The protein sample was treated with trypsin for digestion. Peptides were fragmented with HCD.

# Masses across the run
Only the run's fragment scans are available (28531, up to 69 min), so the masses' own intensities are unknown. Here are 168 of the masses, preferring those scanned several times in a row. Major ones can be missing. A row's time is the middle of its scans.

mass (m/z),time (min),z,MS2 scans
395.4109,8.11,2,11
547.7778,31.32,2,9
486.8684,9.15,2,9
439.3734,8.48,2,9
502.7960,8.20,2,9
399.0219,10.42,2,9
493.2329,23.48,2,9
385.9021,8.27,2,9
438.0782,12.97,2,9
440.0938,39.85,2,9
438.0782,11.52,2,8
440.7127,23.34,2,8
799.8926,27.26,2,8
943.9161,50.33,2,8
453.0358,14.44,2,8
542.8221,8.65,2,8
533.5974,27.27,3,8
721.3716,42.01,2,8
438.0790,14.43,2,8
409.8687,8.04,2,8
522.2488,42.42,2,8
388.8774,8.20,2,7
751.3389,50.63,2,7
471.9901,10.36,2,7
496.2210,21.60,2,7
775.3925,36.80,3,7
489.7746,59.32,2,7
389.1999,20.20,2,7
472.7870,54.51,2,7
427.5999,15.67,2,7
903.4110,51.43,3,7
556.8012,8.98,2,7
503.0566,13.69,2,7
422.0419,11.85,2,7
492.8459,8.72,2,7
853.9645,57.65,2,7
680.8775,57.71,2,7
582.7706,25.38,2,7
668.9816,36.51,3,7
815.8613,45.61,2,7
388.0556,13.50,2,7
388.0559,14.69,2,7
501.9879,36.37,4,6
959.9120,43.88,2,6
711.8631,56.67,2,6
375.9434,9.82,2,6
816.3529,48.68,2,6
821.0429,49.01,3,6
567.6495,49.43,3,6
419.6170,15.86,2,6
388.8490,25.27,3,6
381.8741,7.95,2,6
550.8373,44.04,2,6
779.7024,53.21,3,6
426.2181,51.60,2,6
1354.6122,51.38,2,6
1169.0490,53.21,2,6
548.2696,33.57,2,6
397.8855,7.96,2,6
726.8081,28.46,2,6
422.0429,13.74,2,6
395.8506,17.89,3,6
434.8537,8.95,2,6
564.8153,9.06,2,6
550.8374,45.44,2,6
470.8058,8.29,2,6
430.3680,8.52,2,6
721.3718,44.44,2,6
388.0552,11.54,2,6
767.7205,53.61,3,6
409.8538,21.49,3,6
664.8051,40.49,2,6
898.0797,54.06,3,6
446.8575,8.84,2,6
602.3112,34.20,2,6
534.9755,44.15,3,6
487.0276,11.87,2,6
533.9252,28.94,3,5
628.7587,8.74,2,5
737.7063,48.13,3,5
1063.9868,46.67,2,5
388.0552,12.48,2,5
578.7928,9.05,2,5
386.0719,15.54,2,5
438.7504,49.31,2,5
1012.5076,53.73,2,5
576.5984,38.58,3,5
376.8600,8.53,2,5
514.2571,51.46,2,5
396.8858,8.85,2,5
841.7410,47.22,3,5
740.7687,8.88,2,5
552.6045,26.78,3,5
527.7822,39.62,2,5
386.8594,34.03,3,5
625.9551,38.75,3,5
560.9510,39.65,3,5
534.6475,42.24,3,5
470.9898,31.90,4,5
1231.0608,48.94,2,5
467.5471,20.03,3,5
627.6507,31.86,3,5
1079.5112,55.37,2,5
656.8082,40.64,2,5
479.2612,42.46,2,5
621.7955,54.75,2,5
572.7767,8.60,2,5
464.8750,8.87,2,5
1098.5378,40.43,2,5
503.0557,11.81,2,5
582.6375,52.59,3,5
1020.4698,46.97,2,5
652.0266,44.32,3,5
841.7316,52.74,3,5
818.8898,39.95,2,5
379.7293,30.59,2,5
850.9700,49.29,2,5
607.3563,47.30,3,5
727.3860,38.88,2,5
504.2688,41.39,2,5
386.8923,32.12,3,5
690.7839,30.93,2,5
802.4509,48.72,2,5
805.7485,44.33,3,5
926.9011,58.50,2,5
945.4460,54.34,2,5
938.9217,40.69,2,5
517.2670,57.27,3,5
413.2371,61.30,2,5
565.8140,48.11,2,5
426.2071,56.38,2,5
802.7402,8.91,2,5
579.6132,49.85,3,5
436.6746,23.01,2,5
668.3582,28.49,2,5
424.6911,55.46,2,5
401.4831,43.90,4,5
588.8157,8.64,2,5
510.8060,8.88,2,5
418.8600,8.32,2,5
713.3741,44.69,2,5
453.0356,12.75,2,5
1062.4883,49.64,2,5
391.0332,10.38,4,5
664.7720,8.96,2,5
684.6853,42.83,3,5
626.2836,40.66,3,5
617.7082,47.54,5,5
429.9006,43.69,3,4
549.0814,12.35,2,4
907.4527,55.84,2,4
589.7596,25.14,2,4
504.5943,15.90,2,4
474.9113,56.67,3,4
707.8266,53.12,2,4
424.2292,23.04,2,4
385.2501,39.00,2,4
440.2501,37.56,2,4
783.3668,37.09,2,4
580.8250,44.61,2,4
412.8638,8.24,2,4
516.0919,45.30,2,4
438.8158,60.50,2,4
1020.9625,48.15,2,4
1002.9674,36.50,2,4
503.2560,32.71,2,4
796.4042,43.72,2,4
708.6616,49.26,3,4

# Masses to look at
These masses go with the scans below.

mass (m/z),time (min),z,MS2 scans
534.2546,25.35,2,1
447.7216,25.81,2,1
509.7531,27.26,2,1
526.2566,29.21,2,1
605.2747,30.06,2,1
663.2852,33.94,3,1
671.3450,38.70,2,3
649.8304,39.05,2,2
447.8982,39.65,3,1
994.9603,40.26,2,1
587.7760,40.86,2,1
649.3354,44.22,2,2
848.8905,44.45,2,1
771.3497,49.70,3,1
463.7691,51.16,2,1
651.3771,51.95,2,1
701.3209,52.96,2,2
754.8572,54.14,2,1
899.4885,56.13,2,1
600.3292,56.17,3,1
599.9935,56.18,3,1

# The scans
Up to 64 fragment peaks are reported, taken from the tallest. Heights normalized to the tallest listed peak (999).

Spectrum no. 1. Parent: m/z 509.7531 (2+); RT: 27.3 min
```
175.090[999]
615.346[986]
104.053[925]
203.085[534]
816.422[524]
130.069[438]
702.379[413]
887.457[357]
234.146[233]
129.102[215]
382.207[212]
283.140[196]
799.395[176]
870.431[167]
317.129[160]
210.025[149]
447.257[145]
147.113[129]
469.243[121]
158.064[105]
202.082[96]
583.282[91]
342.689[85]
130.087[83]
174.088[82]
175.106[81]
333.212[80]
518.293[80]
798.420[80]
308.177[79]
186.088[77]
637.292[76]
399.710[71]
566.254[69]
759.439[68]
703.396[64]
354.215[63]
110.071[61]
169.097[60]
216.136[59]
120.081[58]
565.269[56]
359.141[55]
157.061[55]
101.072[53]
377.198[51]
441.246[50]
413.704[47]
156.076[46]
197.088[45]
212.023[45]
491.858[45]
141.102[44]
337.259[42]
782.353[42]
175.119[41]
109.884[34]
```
Peak assignments: 147.113 (y1 +K), 234.146 (y2 +S), 333.212 (y3 +V), 447.257 (y4 +N), 518.293 (y5 +A), 615.346 (y6 +P), 308.177 (y6(2+)), 702.379 (y7 +S), 816.422 (y8 +N), 887.457 (y9 +A), 203.085 (b2 +MA), 317.129 (b3 +N), 129.102 (y1-H2O), 130.087 (y1-NH3), 216.136 (y2-H2O), 342.689 (y7-H2O(2+)), 798.420 (y8-H2O), 799.395 (y8-NH3), 399.710 (y8-H2O(2+)), 870.431 (y9-NH3), 175.090 (a2), 141.102 (internal PA-CO), 169.097 (internal PA), 174.088 (internal NS-CO), 186.088 (internal AN), 202.082 (internal NS), 283.140 (internal PAN), 382.207 (internal PANV), 469.243 (internal PANVS), 104.053 (Imm-M)
Call: MANSPANVSK - 99%

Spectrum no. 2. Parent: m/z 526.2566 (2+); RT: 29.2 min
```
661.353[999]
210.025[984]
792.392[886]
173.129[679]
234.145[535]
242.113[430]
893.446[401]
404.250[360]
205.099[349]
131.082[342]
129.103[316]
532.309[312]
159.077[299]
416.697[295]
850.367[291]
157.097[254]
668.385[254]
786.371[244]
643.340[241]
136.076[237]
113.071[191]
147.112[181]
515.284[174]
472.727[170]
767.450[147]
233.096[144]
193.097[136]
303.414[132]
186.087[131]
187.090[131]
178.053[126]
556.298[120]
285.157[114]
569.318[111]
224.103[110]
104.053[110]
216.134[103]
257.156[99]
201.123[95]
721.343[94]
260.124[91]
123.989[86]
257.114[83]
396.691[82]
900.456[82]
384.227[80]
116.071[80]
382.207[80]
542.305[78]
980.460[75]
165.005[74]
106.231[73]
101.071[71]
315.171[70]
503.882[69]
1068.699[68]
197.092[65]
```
Peak assignments: 147.112 (y1 +K), 234.145 (y2 +S), 404.250 (y4 +GI), 532.309 (y5 +Q), 661.353 (y6 +E), 792.392 (y7 +M), 893.446 (y8 +T), 159.077 (b2 +AS), 260.124 (b3 +T), 129.103 (y1-H2O), 216.134 (y2-H2O), 515.284 (y5-NH3), 643.340 (y6-H2O), 242.113 (b3-H2O), 131.082 (a2), 173.129 (internal IS-CO), 186.087 (internal QG), 201.123 (internal IS), 205.099 (internal TM-CO), 233.096 (internal TM), 101.071 (Imm-Q), 104.053 (Imm-M)
Call: ASTMEQGISK - 99%

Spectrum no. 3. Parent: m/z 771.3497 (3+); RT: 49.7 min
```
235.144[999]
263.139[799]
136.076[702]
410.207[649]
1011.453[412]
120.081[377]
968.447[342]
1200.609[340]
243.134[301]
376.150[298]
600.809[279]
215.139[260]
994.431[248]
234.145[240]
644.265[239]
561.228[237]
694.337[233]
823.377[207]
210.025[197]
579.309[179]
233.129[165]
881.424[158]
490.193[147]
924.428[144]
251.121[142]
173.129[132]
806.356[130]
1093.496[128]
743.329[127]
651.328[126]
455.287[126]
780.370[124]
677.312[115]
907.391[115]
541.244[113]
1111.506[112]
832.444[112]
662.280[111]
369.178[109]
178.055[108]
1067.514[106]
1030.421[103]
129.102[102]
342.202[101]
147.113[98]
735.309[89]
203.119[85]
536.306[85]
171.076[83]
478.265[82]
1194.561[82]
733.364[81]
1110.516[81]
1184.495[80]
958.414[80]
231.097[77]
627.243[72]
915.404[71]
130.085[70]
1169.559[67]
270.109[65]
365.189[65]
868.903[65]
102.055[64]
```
Peak assignments: 147.113 (y1 +K), 234.145 (y2 +S), 478.265 (y4 +SR[Deamidated]), 579.309 (y5 +T), 694.337 (y6 +D), 823.377 (y7 +E), 924.428 (y8 +T), 1011.453 (y9 +S), 1110.516 (y10 +V), 263.139 (b2 +YV), 410.207 (b3 +F), 541.244 (b4 +M), 1030.421 (b8), 129.102 (y1-H2O), 130.085 (y1-NH3), 677.312 (y6-NH3), 806.356 (y7-NH3), 907.391 (y8-NH3), 994.431 (y9-NH3), 1093.496 (y10-NH3), 1194.561 (y11-NH3), 1184.495 (b10-H2O), 235.144 (a2), 231.097 (internal TE), 376.150 (internal PYD), 490.193 (internal PYDN), 561.228 (internal PYDNA), 662.280 (internal PYDNAT), 102.055 (Imm-E), 120.081 (Imm-F), 136.076 (Imm-Y)
Call: YVFMPYDNATVSTEDTSR[Deamidated]SK - 90%

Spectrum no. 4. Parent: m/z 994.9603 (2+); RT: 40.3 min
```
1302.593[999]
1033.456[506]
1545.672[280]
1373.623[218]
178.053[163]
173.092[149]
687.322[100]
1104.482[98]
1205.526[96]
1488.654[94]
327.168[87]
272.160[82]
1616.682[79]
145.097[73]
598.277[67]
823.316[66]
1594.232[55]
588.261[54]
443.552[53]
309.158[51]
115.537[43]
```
Peak assignments: 823.316 (y7), 1033.456 (y9 +PL), 1104.482 (y10 +A), 1205.526 (y11 +T), 1302.593 (y12 +P), 1373.623 (y13 +A), 1488.654 (y14 +D), 1545.672 (y15 +G), 173.092 (b2 +TA), 272.160 (b3 +V), 687.322 (b8), 598.277 (b7-H2O), 145.097 (a2)
Call: TAVTAGDAPTAPLC[Carbamidomethyl]AGEC[Carbamidomethyl]AR - 99%

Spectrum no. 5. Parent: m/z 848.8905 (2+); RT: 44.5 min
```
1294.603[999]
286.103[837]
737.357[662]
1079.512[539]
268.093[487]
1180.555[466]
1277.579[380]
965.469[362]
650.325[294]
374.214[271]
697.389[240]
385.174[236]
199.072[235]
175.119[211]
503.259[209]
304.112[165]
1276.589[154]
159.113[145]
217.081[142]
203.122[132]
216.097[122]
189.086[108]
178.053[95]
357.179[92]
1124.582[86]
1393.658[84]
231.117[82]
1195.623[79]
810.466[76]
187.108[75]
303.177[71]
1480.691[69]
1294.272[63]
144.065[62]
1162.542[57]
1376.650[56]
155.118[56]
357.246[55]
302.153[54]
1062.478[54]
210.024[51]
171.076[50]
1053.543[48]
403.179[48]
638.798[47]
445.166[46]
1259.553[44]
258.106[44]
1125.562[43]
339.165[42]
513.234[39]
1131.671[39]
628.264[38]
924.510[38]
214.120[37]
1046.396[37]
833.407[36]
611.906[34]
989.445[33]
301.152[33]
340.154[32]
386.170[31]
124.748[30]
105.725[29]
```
Peak assignments: 175.119 (y1 +R), 303.177 (y2 +Q), 374.214 (y3 +A), 503.259 (y4 +E), 650.325 (y5 +F), 737.357 (y6 +S), 965.469 (y8 +DL), 1079.512 (y9 +N), 1180.555 (y10 +T), 1294.603 (y11 +N), 1393.658 (y12 +V), 1480.691 (y13 +S), 217.081 (b2 +DT), 304.112 (b3 +S), 403.179 (b4 +V), 833.407 (y7-NH3), 1062.478 (y9-NH3), 1162.542 (y10-H2O), 1276.589 (y11-H2O), 1277.579 (y11-NH3), 638.798 (y11-H2O(2+)), 1376.650 (y12-NH3), 199.072 (b2-H2O), 286.103 (b3-H2O), 385.174 (b4-H2O), 189.086 (a2), 159.113 (internal SV-CO), 187.108 (internal SV), 214.120 (internal VN), 216.097 (internal NT), 301.152 (internal SVN), 445.166 (internal NTND)
Call: DTSVNTNDLSFEAQR - 99%

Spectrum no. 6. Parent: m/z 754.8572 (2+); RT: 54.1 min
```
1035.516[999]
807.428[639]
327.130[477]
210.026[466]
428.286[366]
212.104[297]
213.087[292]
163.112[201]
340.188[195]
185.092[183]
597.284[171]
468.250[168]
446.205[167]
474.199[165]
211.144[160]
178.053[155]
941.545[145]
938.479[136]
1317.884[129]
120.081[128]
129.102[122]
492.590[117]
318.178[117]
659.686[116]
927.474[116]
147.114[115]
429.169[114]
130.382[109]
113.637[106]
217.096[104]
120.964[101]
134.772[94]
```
Peak assignments: 147.114 (y1 +K), 468.250 (y4 +YSA), 597.284 (y5 +E), 807.428 (y7 +PI), 938.479 (y8 +M), 1035.516 (y9 +P), 213.087 (b2 +DP), 327.130 (b3 +N), 474.199 (b4 +F), 129.102 (y1-H2O), 185.092 (a2), 446.205 (a4), 211.144 (internal PI), 212.104 (internal PN), 340.188 (internal PIE), 120.081 (Imm-F)
Call: DPNFPMPIEYSAK - 99%

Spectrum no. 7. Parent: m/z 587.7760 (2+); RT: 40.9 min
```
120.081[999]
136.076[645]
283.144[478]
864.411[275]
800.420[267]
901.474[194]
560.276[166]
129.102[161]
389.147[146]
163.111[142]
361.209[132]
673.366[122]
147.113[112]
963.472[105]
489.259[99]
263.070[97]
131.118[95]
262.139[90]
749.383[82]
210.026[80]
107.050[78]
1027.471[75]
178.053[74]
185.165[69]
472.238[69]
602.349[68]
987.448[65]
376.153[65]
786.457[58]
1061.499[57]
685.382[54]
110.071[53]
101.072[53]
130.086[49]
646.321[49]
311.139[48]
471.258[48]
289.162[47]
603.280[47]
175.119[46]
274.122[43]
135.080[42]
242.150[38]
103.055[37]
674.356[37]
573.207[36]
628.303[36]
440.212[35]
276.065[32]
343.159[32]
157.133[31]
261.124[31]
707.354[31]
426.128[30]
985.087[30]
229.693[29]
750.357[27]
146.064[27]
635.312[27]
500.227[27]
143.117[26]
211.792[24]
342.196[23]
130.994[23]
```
Peak assignments: 147.113 (y1 +K), 262.139 (y2 +D), 361.209 (y3 +V), 489.259 (y4 +Q), 602.349 (y5 +I), 749.383 (y6 +M[Oxidation]), 864.411 (y7 +D), 1027.471 (y8 +Y), 311.139 (b2 +FY), 573.207 (b4 +DM[Oxidation]), 129.102 (y1-H2O), 130.086 (y1-NH3), 471.258 (y4-H2O), 472.238 (y4-NH3), 685.382 (y6-CH4SO), 963.472 (y8-CH4SO), 283.144 (a2), 242.150 (internal IQ), 261.124 (internal M[Oxidation]I), 263.070 (internal DM[Oxidation]), 343.159 (internal QVD), 376.153 (internal DM[Oxidation]I), 101.072 (Imm-Q), 120.081 (Imm-F), 136.076 (Imm-Y)
Call: FYDM[Oxidation]IQVDK - 99%

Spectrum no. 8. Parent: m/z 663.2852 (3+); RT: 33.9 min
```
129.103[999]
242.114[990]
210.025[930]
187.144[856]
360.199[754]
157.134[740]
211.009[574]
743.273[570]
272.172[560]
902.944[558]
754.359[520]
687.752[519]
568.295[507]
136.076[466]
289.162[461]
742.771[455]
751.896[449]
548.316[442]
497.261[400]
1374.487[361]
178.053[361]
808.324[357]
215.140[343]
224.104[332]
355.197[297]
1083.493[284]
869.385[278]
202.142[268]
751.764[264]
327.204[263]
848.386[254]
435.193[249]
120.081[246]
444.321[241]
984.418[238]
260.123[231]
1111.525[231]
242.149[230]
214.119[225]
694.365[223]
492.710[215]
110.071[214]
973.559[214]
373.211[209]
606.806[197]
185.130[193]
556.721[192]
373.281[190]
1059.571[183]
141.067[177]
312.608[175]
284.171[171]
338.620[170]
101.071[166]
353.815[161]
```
Peak assignments: 289.162 (y3 +GGR), 360.199 (y4 +A), 497.261 (y5 +H), 568.295 (y6 +A), 754.359 (y8 +GE), 869.385 (y9 +D), 435.193 (y9(2+)), 984.418 (y10 +D), 492.710 (y10(2+)), 1374.487 (y13 +DC[Carbamidomethyl]D), 687.752 (y13(2+)), 808.324 (y15(2+) +LQ), 260.123 (b3 +GTT), 373.211 (b4 +I), 742.771 (y14-H2O(2+)), 743.273 (y14-NH3(2+)), 141.067 (b2-H2O), 242.114 (b3-H2O), 355.197 (b4-H2O), 101.071 (Imm-Q), 110.071 (Imm-H)
Call: GTTILQDC[Carbamidomethyl]DDDGEAHAGGR - 99%

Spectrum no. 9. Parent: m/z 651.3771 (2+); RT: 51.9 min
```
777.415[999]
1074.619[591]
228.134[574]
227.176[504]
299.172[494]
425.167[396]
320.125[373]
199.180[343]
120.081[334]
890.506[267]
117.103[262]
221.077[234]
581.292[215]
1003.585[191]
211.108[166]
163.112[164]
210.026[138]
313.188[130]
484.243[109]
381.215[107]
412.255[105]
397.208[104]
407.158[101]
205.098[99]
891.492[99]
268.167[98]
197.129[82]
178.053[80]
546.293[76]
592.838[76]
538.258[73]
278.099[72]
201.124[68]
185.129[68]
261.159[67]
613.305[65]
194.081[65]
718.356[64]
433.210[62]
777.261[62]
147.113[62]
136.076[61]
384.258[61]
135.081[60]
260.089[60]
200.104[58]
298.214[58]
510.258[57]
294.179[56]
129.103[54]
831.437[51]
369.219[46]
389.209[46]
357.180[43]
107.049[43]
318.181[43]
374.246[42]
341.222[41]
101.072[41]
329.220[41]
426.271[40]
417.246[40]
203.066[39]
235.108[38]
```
Peak assignments: 147.113 (y1 +K), 294.179 (y2 +F), 381.215 (y3 +S), 510.258 (y4 +E), 581.292 (y5 +A), 777.415 (y7 +PV), 389.209 (y7(2+)), 890.506 (y8 +L), 1003.585 (y9 +L), 1074.619 (y10 +A), 228.134 (b2 +VQ), 299.172 (b3 +A), 412.255 (b4 +L), 129.103 (y1-H2O), 592.838 (y11-H2O(2+)), 211.108 (b2-NH3), 384.258 (a4), 185.129 (internal AL), 197.129 (internal PV), 199.180 (internal LL-CO), 200.104 (internal QA), 227.176 (internal LL), 235.108 (internal SF), 268.167 (internal PVA), 298.214 (internal ALL), 313.188 (internal QAL), 397.208 (internal PVAE), 426.271 (internal QALL), 484.243 (internal PVAES), 101.072 (Imm-Q), 120.081 (Imm-F)
Call: VQALLPVAESFK - 99%

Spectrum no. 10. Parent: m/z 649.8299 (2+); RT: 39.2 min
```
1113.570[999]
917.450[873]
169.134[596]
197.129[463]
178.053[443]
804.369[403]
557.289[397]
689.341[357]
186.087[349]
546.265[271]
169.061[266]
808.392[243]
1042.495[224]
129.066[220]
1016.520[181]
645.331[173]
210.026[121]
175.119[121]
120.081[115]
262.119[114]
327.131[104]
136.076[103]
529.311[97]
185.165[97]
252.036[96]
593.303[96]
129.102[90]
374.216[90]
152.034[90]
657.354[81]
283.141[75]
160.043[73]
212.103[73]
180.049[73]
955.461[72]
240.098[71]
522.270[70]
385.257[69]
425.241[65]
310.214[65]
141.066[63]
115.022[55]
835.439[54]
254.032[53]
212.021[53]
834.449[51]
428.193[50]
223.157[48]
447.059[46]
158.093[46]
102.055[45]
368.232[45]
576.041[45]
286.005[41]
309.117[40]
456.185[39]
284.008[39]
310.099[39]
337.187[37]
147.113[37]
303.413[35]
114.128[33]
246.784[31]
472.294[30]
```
Peak assignments: 175.119 (y1 +R), 385.257 (y3 +PI), 472.294 (y4 +S), 529.311 (y5 +G), 689.341 (y6 +C[Carbamidomethyl]), 804.369 (y7 +D), 917.450 (y8 +L), 1016.520 (y9 +V), 1113.570 (y10 +P), 557.289 (y10(2+)), 186.087 (b2 +GQ), 283.141 (b3 +P), 368.232 (y3-NH3), 169.061 (b2-NH3), 158.093 (a2), 169.134 (internal PV-CO), 197.129 (internal PV), 310.214 (internal PVL), 425.241 (internal PVLD)
Call: GQPVLDC[Carbamidomethyl]GSPIR - 99%
Probably co-isolated: EQSFYVGDAAGR [z=2] - 374.216 (y4), 546.265 (y6), 645.331 (y7), 808.392 (y8), 955.461 (y9), 1042.495 (y10)

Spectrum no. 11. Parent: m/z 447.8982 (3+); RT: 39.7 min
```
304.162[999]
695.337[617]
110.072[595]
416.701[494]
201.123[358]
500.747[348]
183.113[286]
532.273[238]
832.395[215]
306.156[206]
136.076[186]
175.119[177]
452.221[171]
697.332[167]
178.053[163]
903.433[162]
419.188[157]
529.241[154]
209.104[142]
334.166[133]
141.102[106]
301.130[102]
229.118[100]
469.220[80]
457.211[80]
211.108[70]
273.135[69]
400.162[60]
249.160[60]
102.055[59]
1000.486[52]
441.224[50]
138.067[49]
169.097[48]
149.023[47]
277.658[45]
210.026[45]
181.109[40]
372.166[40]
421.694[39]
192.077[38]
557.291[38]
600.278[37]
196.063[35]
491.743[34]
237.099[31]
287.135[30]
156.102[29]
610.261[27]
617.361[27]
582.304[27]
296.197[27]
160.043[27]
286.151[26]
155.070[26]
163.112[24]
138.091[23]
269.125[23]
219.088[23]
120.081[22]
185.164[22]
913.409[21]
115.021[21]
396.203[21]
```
Peak assignments: 175.119 (y1 +R), 304.162 (y2 +E), 419.188 (y3 +D), 532.273 (y4 +L), 695.337 (y5 +Y), 832.395 (y6 +H), 416.701 (y6(2+)), 903.433 (y7 +A), 452.221 (y7(2+)), 1000.486 (y8 +P), 500.747 (y8(2+)), 334.166 (y8(3+)), 557.291 (y9(2+) +I), 229.118 (b2 +EV), 286.151 (y2-H2O), 287.135 (y2-NH3), 491.743 (y8-H2O(2+)), 211.108 (b2-H2O), 102.055 (a1), 201.123 (a2), 141.102 (internal PA-CO), 169.097 (internal PA), 181.109 (internal AH-CO), 209.104 (internal AH), 273.135 (internal HY-CO), 301.130 (internal HY), 306.156 (internal PAH), 372.166 (internal AHY), 469.220 (internal PAHY), 529.241 (internal HYLD), 582.304 (internal PAHYL), 697.332 (internal PAHYLD), 110.072 (Imm-H), 136.076 (Imm-Y)
Call: EVIPAHYLDER - 99%

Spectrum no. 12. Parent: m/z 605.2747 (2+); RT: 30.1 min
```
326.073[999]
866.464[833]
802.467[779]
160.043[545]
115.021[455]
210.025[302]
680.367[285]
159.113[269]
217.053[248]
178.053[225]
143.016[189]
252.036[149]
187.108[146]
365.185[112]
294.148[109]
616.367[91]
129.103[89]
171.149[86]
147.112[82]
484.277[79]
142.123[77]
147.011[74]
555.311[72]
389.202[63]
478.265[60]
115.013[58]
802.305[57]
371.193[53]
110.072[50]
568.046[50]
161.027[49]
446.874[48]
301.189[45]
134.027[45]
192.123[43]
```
Peak assignments: none
Call: unassigned

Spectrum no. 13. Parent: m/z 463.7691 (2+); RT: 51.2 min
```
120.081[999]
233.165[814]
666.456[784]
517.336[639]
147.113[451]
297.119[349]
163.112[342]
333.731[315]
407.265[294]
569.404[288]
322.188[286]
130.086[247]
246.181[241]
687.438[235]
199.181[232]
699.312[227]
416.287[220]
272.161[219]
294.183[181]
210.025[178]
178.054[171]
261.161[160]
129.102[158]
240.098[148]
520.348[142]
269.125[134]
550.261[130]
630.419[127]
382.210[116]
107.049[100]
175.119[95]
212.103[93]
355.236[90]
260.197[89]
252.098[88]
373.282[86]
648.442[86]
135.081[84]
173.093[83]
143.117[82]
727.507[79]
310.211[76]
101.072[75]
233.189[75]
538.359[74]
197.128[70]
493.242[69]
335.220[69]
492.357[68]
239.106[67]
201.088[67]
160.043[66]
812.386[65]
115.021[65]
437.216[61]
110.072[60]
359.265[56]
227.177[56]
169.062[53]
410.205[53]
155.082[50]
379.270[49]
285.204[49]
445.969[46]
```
Peak assignments: 147.113 (y1 +K), 246.181 (y2 +V), 359.265 (y3 +L), 416.287 (y4 +G), 517.336 (y5 +T), 630.419 (y6 +L), 687.438 (y7 +G), 169.062 (b2 +[Gln->pyro-Glu]-QG), 240.098 (b3 +A), 297.119 (b4 +G), 410.205 (b5 +L), 129.102 (y1-H2O), 130.086 (y1-NH3), 335.220 (y7-H2O(2+)), 493.242 (b6-H2O), 550.261 (b7-H2O), 212.103 (a3), 269.125 (a4), 382.210 (a5), 272.161 (internal GLT), 101.072 (Imm-Q)
Call: [Gln->pyro-Glu]-QGAGLTGLVK - 85% / [Gln->pyro-Glu]-QGAGITGLVK - 15%
I/L variants: identical fragment masses.

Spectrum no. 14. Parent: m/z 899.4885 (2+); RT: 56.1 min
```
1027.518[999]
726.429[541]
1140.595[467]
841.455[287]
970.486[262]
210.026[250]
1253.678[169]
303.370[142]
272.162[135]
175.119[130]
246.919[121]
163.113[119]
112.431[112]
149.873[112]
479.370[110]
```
Peak assignments: 175.119 (y1 +R), 726.429 (y8), 841.455 (y9 +D), 970.486 (y10 +E), 1027.518 (y11 +G), 1140.595 (y12 +L), 1253.678 (y13 +L), 272.162 (b3 +SAL)
Call: SALATTLLGEDGPAAALAR - 90%

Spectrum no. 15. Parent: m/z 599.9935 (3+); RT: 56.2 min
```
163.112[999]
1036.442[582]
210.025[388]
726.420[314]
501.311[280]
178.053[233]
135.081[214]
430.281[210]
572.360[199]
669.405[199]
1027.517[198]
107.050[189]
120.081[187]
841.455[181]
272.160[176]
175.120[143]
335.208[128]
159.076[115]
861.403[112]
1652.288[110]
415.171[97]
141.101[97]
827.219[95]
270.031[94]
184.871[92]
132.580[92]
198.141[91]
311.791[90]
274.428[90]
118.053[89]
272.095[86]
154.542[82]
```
The same neutral mass as scan 14, in a different charge state and at about the same time. Shared peaks include scan 14's b3, y1, y8, y9 and y11.
Peak assignments: 175.120 (y1 +R), 430.281 (y4 +ALA), 501.311 (y5 +A), 572.360 (y6 +A), 669.405 (y7 +P), 335.208 (y7(2+)), 726.420 (y8 +G), 841.455 (y9 +D), 1027.517 (y11 +GE), 159.076 (b2 +SA), 272.160 (b3 +L)
Call: SALATTLLGEDGPAAALAR - 99%

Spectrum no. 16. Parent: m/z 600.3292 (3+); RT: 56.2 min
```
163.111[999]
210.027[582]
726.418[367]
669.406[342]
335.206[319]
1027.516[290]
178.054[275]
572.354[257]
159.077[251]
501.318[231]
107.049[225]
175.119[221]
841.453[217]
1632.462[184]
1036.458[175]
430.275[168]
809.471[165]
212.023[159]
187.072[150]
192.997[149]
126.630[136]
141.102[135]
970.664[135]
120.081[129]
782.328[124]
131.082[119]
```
Peak assignments: 175.119 (y1 +R), 430.275 (y4 +ALA), 501.318 (y5 +A), 572.354 (y6 +A), 669.406 (y7 +P), 335.206 (y7(2+)), 726.418 (y8 +G), 841.453 (y9 +D), 1027.516 (y11 +GE), 159.077 (b2 +SA), 131.082 (a2), 187.072 (internal GE)
Call: SALATTLLGEDGPAAALAR picked at isotope +1 - 99%

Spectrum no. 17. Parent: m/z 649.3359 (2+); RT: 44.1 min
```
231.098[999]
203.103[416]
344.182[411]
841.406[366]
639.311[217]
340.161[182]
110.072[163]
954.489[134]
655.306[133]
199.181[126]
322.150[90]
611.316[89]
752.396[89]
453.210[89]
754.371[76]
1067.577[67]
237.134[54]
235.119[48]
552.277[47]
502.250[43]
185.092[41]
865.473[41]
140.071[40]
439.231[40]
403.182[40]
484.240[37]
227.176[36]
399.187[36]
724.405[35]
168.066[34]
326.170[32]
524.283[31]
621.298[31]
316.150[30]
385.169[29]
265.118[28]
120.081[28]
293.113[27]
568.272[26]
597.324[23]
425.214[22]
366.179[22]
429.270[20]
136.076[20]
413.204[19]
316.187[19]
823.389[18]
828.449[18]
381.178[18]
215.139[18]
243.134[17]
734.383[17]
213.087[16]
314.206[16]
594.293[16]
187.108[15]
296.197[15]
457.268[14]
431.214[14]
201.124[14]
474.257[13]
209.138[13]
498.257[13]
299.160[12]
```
Peak assignments: 203.103 (y2 +PS), 340.161 (y3 +H), 439.231 (y4 +V), 568.272 (y5 +E), 655.306 (y6 +S), 754.371 (y7 +V), 841.406 (y8 +S), 954.489 (y9 +I), 1067.577 (y10 +L), 231.098 (b2 +TE), 344.182 (b3 +L), 457.268 (b4 +I), 185.092 (y2-H2O), 322.150 (y3-H2O), 823.389 (y8-H2O), 213.087 (b2-H2O), 326.170 (b3-H2O), 316.187 (a3), 429.270 (a4), 187.108 (internal SV), 199.181 (internal LI-CO), 201.124 (internal IS), 209.138 (internal VH-CO), 215.139 (internal EL-CO), 227.176 (internal LI), 235.119 (internal HP), 237.134 (internal VH), 243.134 (internal EL), 296.197 (internal LIS-H2O), 314.206 (internal LIS), 316.150 (internal VSE), 366.179 (internal EVH), 403.182 (internal SVSE), 453.210 (internal SEVH), 110.072 (Imm-H)
Call: TELISVSEVHPS - 99%

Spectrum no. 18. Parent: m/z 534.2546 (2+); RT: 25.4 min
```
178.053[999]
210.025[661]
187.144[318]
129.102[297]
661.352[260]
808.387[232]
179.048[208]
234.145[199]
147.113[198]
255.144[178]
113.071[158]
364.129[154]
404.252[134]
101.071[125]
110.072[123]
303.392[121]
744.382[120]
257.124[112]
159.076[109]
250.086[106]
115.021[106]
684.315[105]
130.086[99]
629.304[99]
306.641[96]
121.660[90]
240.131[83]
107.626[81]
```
Compared with scan 2, the neutral mass is about 16.00 Da heavier. Shared peaks include scan 2's b2, y1, y2, y4 and y6. Moved by the same mass: scan 2's y7 to 808.387.
Peak assignments: 147.113 (y1 +K), 234.145 (y2 +S), 404.252 (y4 +GI), 661.352 (y6 +EQ), 808.387 (y7 +M[Oxidation]), 159.076 (b2 +AS), 129.102 (y1-H2O), 130.086 (y1-NH3), 101.071 (Imm-Q)
Call: ASTM[Oxidation]EQGISK - 99%

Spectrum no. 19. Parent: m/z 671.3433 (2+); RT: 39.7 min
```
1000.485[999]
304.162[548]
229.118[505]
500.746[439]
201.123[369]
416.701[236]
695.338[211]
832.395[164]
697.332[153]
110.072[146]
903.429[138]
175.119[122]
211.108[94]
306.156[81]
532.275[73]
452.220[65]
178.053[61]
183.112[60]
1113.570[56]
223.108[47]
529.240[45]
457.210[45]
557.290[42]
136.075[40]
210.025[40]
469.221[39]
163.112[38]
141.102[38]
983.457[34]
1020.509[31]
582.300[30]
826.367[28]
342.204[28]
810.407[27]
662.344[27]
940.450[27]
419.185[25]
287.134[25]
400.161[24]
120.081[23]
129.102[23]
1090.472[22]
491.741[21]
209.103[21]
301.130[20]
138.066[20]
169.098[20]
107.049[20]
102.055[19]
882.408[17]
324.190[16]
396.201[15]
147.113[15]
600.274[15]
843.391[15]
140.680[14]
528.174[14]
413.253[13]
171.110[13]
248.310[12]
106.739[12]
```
Same neutral mass as scan 11, at another charge and at about the same time. Recurring here: scan 11's y5, y6, y6(2+), y7, y7(2+), y8, y8(2+) and y9(2+).
Peak assignments: 175.119 (y1 +R), 304.162 (y2 +E), 419.185 (y3 +D), 532.275 (y4 +L), 695.338 (y5 +Y), 832.395 (y6 +H), 416.701 (y6(2+)), 903.429 (y7 +A), 452.220 (y7(2+)), 1000.485 (y8 +P), 500.746 (y8(2+)), 1113.570 (y9 +I), 557.290 (y9(2+)), 229.118 (b2 +EV), 342.204 (b3 +I), 810.407 (b7), 287.134 (y2-NH3), 983.457 (y8-NH3), 491.741 (y8-H2O(2+)), 211.108 (b2-H2O), 324.190 (b3-H2O), 1020.509 (b9-H2O), 102.055 (a1), 201.123 (a2), 662.344 (precursor-H2O(2+)), 141.102 (internal PA-CO), 169.098 (internal PA), 209.103 (internal AH), 301.130 (internal HY), 306.156 (internal PAH), 469.221 (internal PAHY), 529.240 (internal HYLD), 582.300 (internal PAHYL), 697.332 (internal PAHYLD), 110.072 (Imm-H), 136.075 (Imm-Y)
Call: EVIPAHYLDER - 99%

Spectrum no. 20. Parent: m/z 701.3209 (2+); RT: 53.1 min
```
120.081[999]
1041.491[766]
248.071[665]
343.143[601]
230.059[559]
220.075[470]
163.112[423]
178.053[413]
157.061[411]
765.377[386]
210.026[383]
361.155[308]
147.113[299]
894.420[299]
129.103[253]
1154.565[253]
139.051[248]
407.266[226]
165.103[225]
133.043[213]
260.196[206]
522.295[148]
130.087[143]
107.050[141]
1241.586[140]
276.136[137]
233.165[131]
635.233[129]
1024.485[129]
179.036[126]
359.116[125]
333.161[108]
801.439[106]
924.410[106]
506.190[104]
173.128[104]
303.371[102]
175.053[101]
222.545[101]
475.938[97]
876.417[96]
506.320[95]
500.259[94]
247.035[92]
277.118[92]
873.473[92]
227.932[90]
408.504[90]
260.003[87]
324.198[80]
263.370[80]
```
Peak assignments: 147.113 (y1 +K), 260.196 (y2 +L), 407.266 (y3 +F), 522.295 (y4 +D), 765.377 (y6 +NE), 894.420 (y7 +E), 1041.491 (y8 +F), 1154.565 (y9 +I), 248.071 (b2 +C[Carbamidomethyl]S), 361.155 (b3 +I), 129.103 (y1-H2O), 130.087 (y1-NH3), 876.417 (y7-H2O), 230.059 (b2-H2O), 343.143 (b3-H2O), 133.043 (a1), 220.075 (a2), 333.161 (a3), 277.118 (internal FE), 506.190 (internal NEDF), 120.081 (Imm-F)
Call: C[Carbamidomethyl]SIFENEDFLK - 99%

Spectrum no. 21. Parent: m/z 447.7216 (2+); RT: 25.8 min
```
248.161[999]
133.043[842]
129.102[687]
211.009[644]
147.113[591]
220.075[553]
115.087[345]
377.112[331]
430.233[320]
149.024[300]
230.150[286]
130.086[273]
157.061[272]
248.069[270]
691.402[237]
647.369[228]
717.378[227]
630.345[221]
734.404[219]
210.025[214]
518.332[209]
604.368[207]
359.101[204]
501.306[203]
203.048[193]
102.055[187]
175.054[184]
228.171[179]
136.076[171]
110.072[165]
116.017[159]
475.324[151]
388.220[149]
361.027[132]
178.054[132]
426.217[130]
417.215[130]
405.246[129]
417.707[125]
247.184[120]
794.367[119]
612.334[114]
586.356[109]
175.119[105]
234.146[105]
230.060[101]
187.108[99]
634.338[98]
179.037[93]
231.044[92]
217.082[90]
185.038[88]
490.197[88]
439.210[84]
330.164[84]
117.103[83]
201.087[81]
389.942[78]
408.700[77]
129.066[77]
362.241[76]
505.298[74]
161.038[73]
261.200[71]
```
Peak assignments: 147.113 (y1 +K), 248.161 (y2 +T), 405.246 (y3 +R[Deamidated]), 518.332 (y4 +L), 647.369 (y5 +E), 734.404 (y6 +S), 248.069 (b2 +C[Carbamidomethyl]S), 377.112 (b3 +E), 490.197 (b4 +L), 129.102 (y1-H2O), 130.086 (y1-NH3), 230.150 (y2-H2O), 388.220 (y3-NH3), 501.306 (y4-NH3), 630.345 (y5-NH3), 717.378 (y6-NH3), 230.060 (b2-H2O), 359.101 (b3-H2O), 133.043 (a1), 220.075 (a2), 439.210 (precursor-NH3(2+)), 217.082 (internal SE), 330.164 (internal SEL), 102.055 (Imm-E)
Call: C[Carbamidomethyl]SELR[Deamidated]TK - 90%

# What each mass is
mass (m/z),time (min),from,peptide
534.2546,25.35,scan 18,ASTM[Oxidation]EQGISK
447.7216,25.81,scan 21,C[Carbamidomethyl]SELR[Deamidated]TK
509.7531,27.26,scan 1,MANSPANVSK
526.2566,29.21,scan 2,ASTMEQGISK
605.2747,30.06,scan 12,unknown
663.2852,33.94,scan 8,GTTILQDC[Carbamidomethyl]DDDGEAHAGGR
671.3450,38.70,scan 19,EVIPAHYLDER
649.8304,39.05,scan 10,GQPVLDC[Carbamidomethyl]GSPIR
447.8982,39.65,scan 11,EVIPAHYLDER
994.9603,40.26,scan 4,TAVTAGDAPTAPLC[Carbamidomethyl]AGEC[Carbamidomethyl]AR
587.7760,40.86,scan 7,FYDM[Oxidation]IQVDK
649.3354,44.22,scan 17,TELISVSEVHPS
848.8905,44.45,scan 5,DTSVNTNDLSFEAQR
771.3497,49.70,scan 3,YVFMPYDNATVSTEDTSR[Deamidated]SK
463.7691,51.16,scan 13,[Gln->pyro-Glu]-QGAGLTGLVK
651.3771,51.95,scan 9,VQALLPVAESFK
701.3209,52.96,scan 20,C[Carbamidomethyl]SIFENEDFLK
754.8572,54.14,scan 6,DPNFPMPIEYSAK
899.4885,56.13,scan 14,SALATTLLGEDGPAAALAR
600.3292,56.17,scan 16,SALATTLLGEDGPAAALAR picked at isotope +1
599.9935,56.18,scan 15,SALATTLLGEDGPAAALAR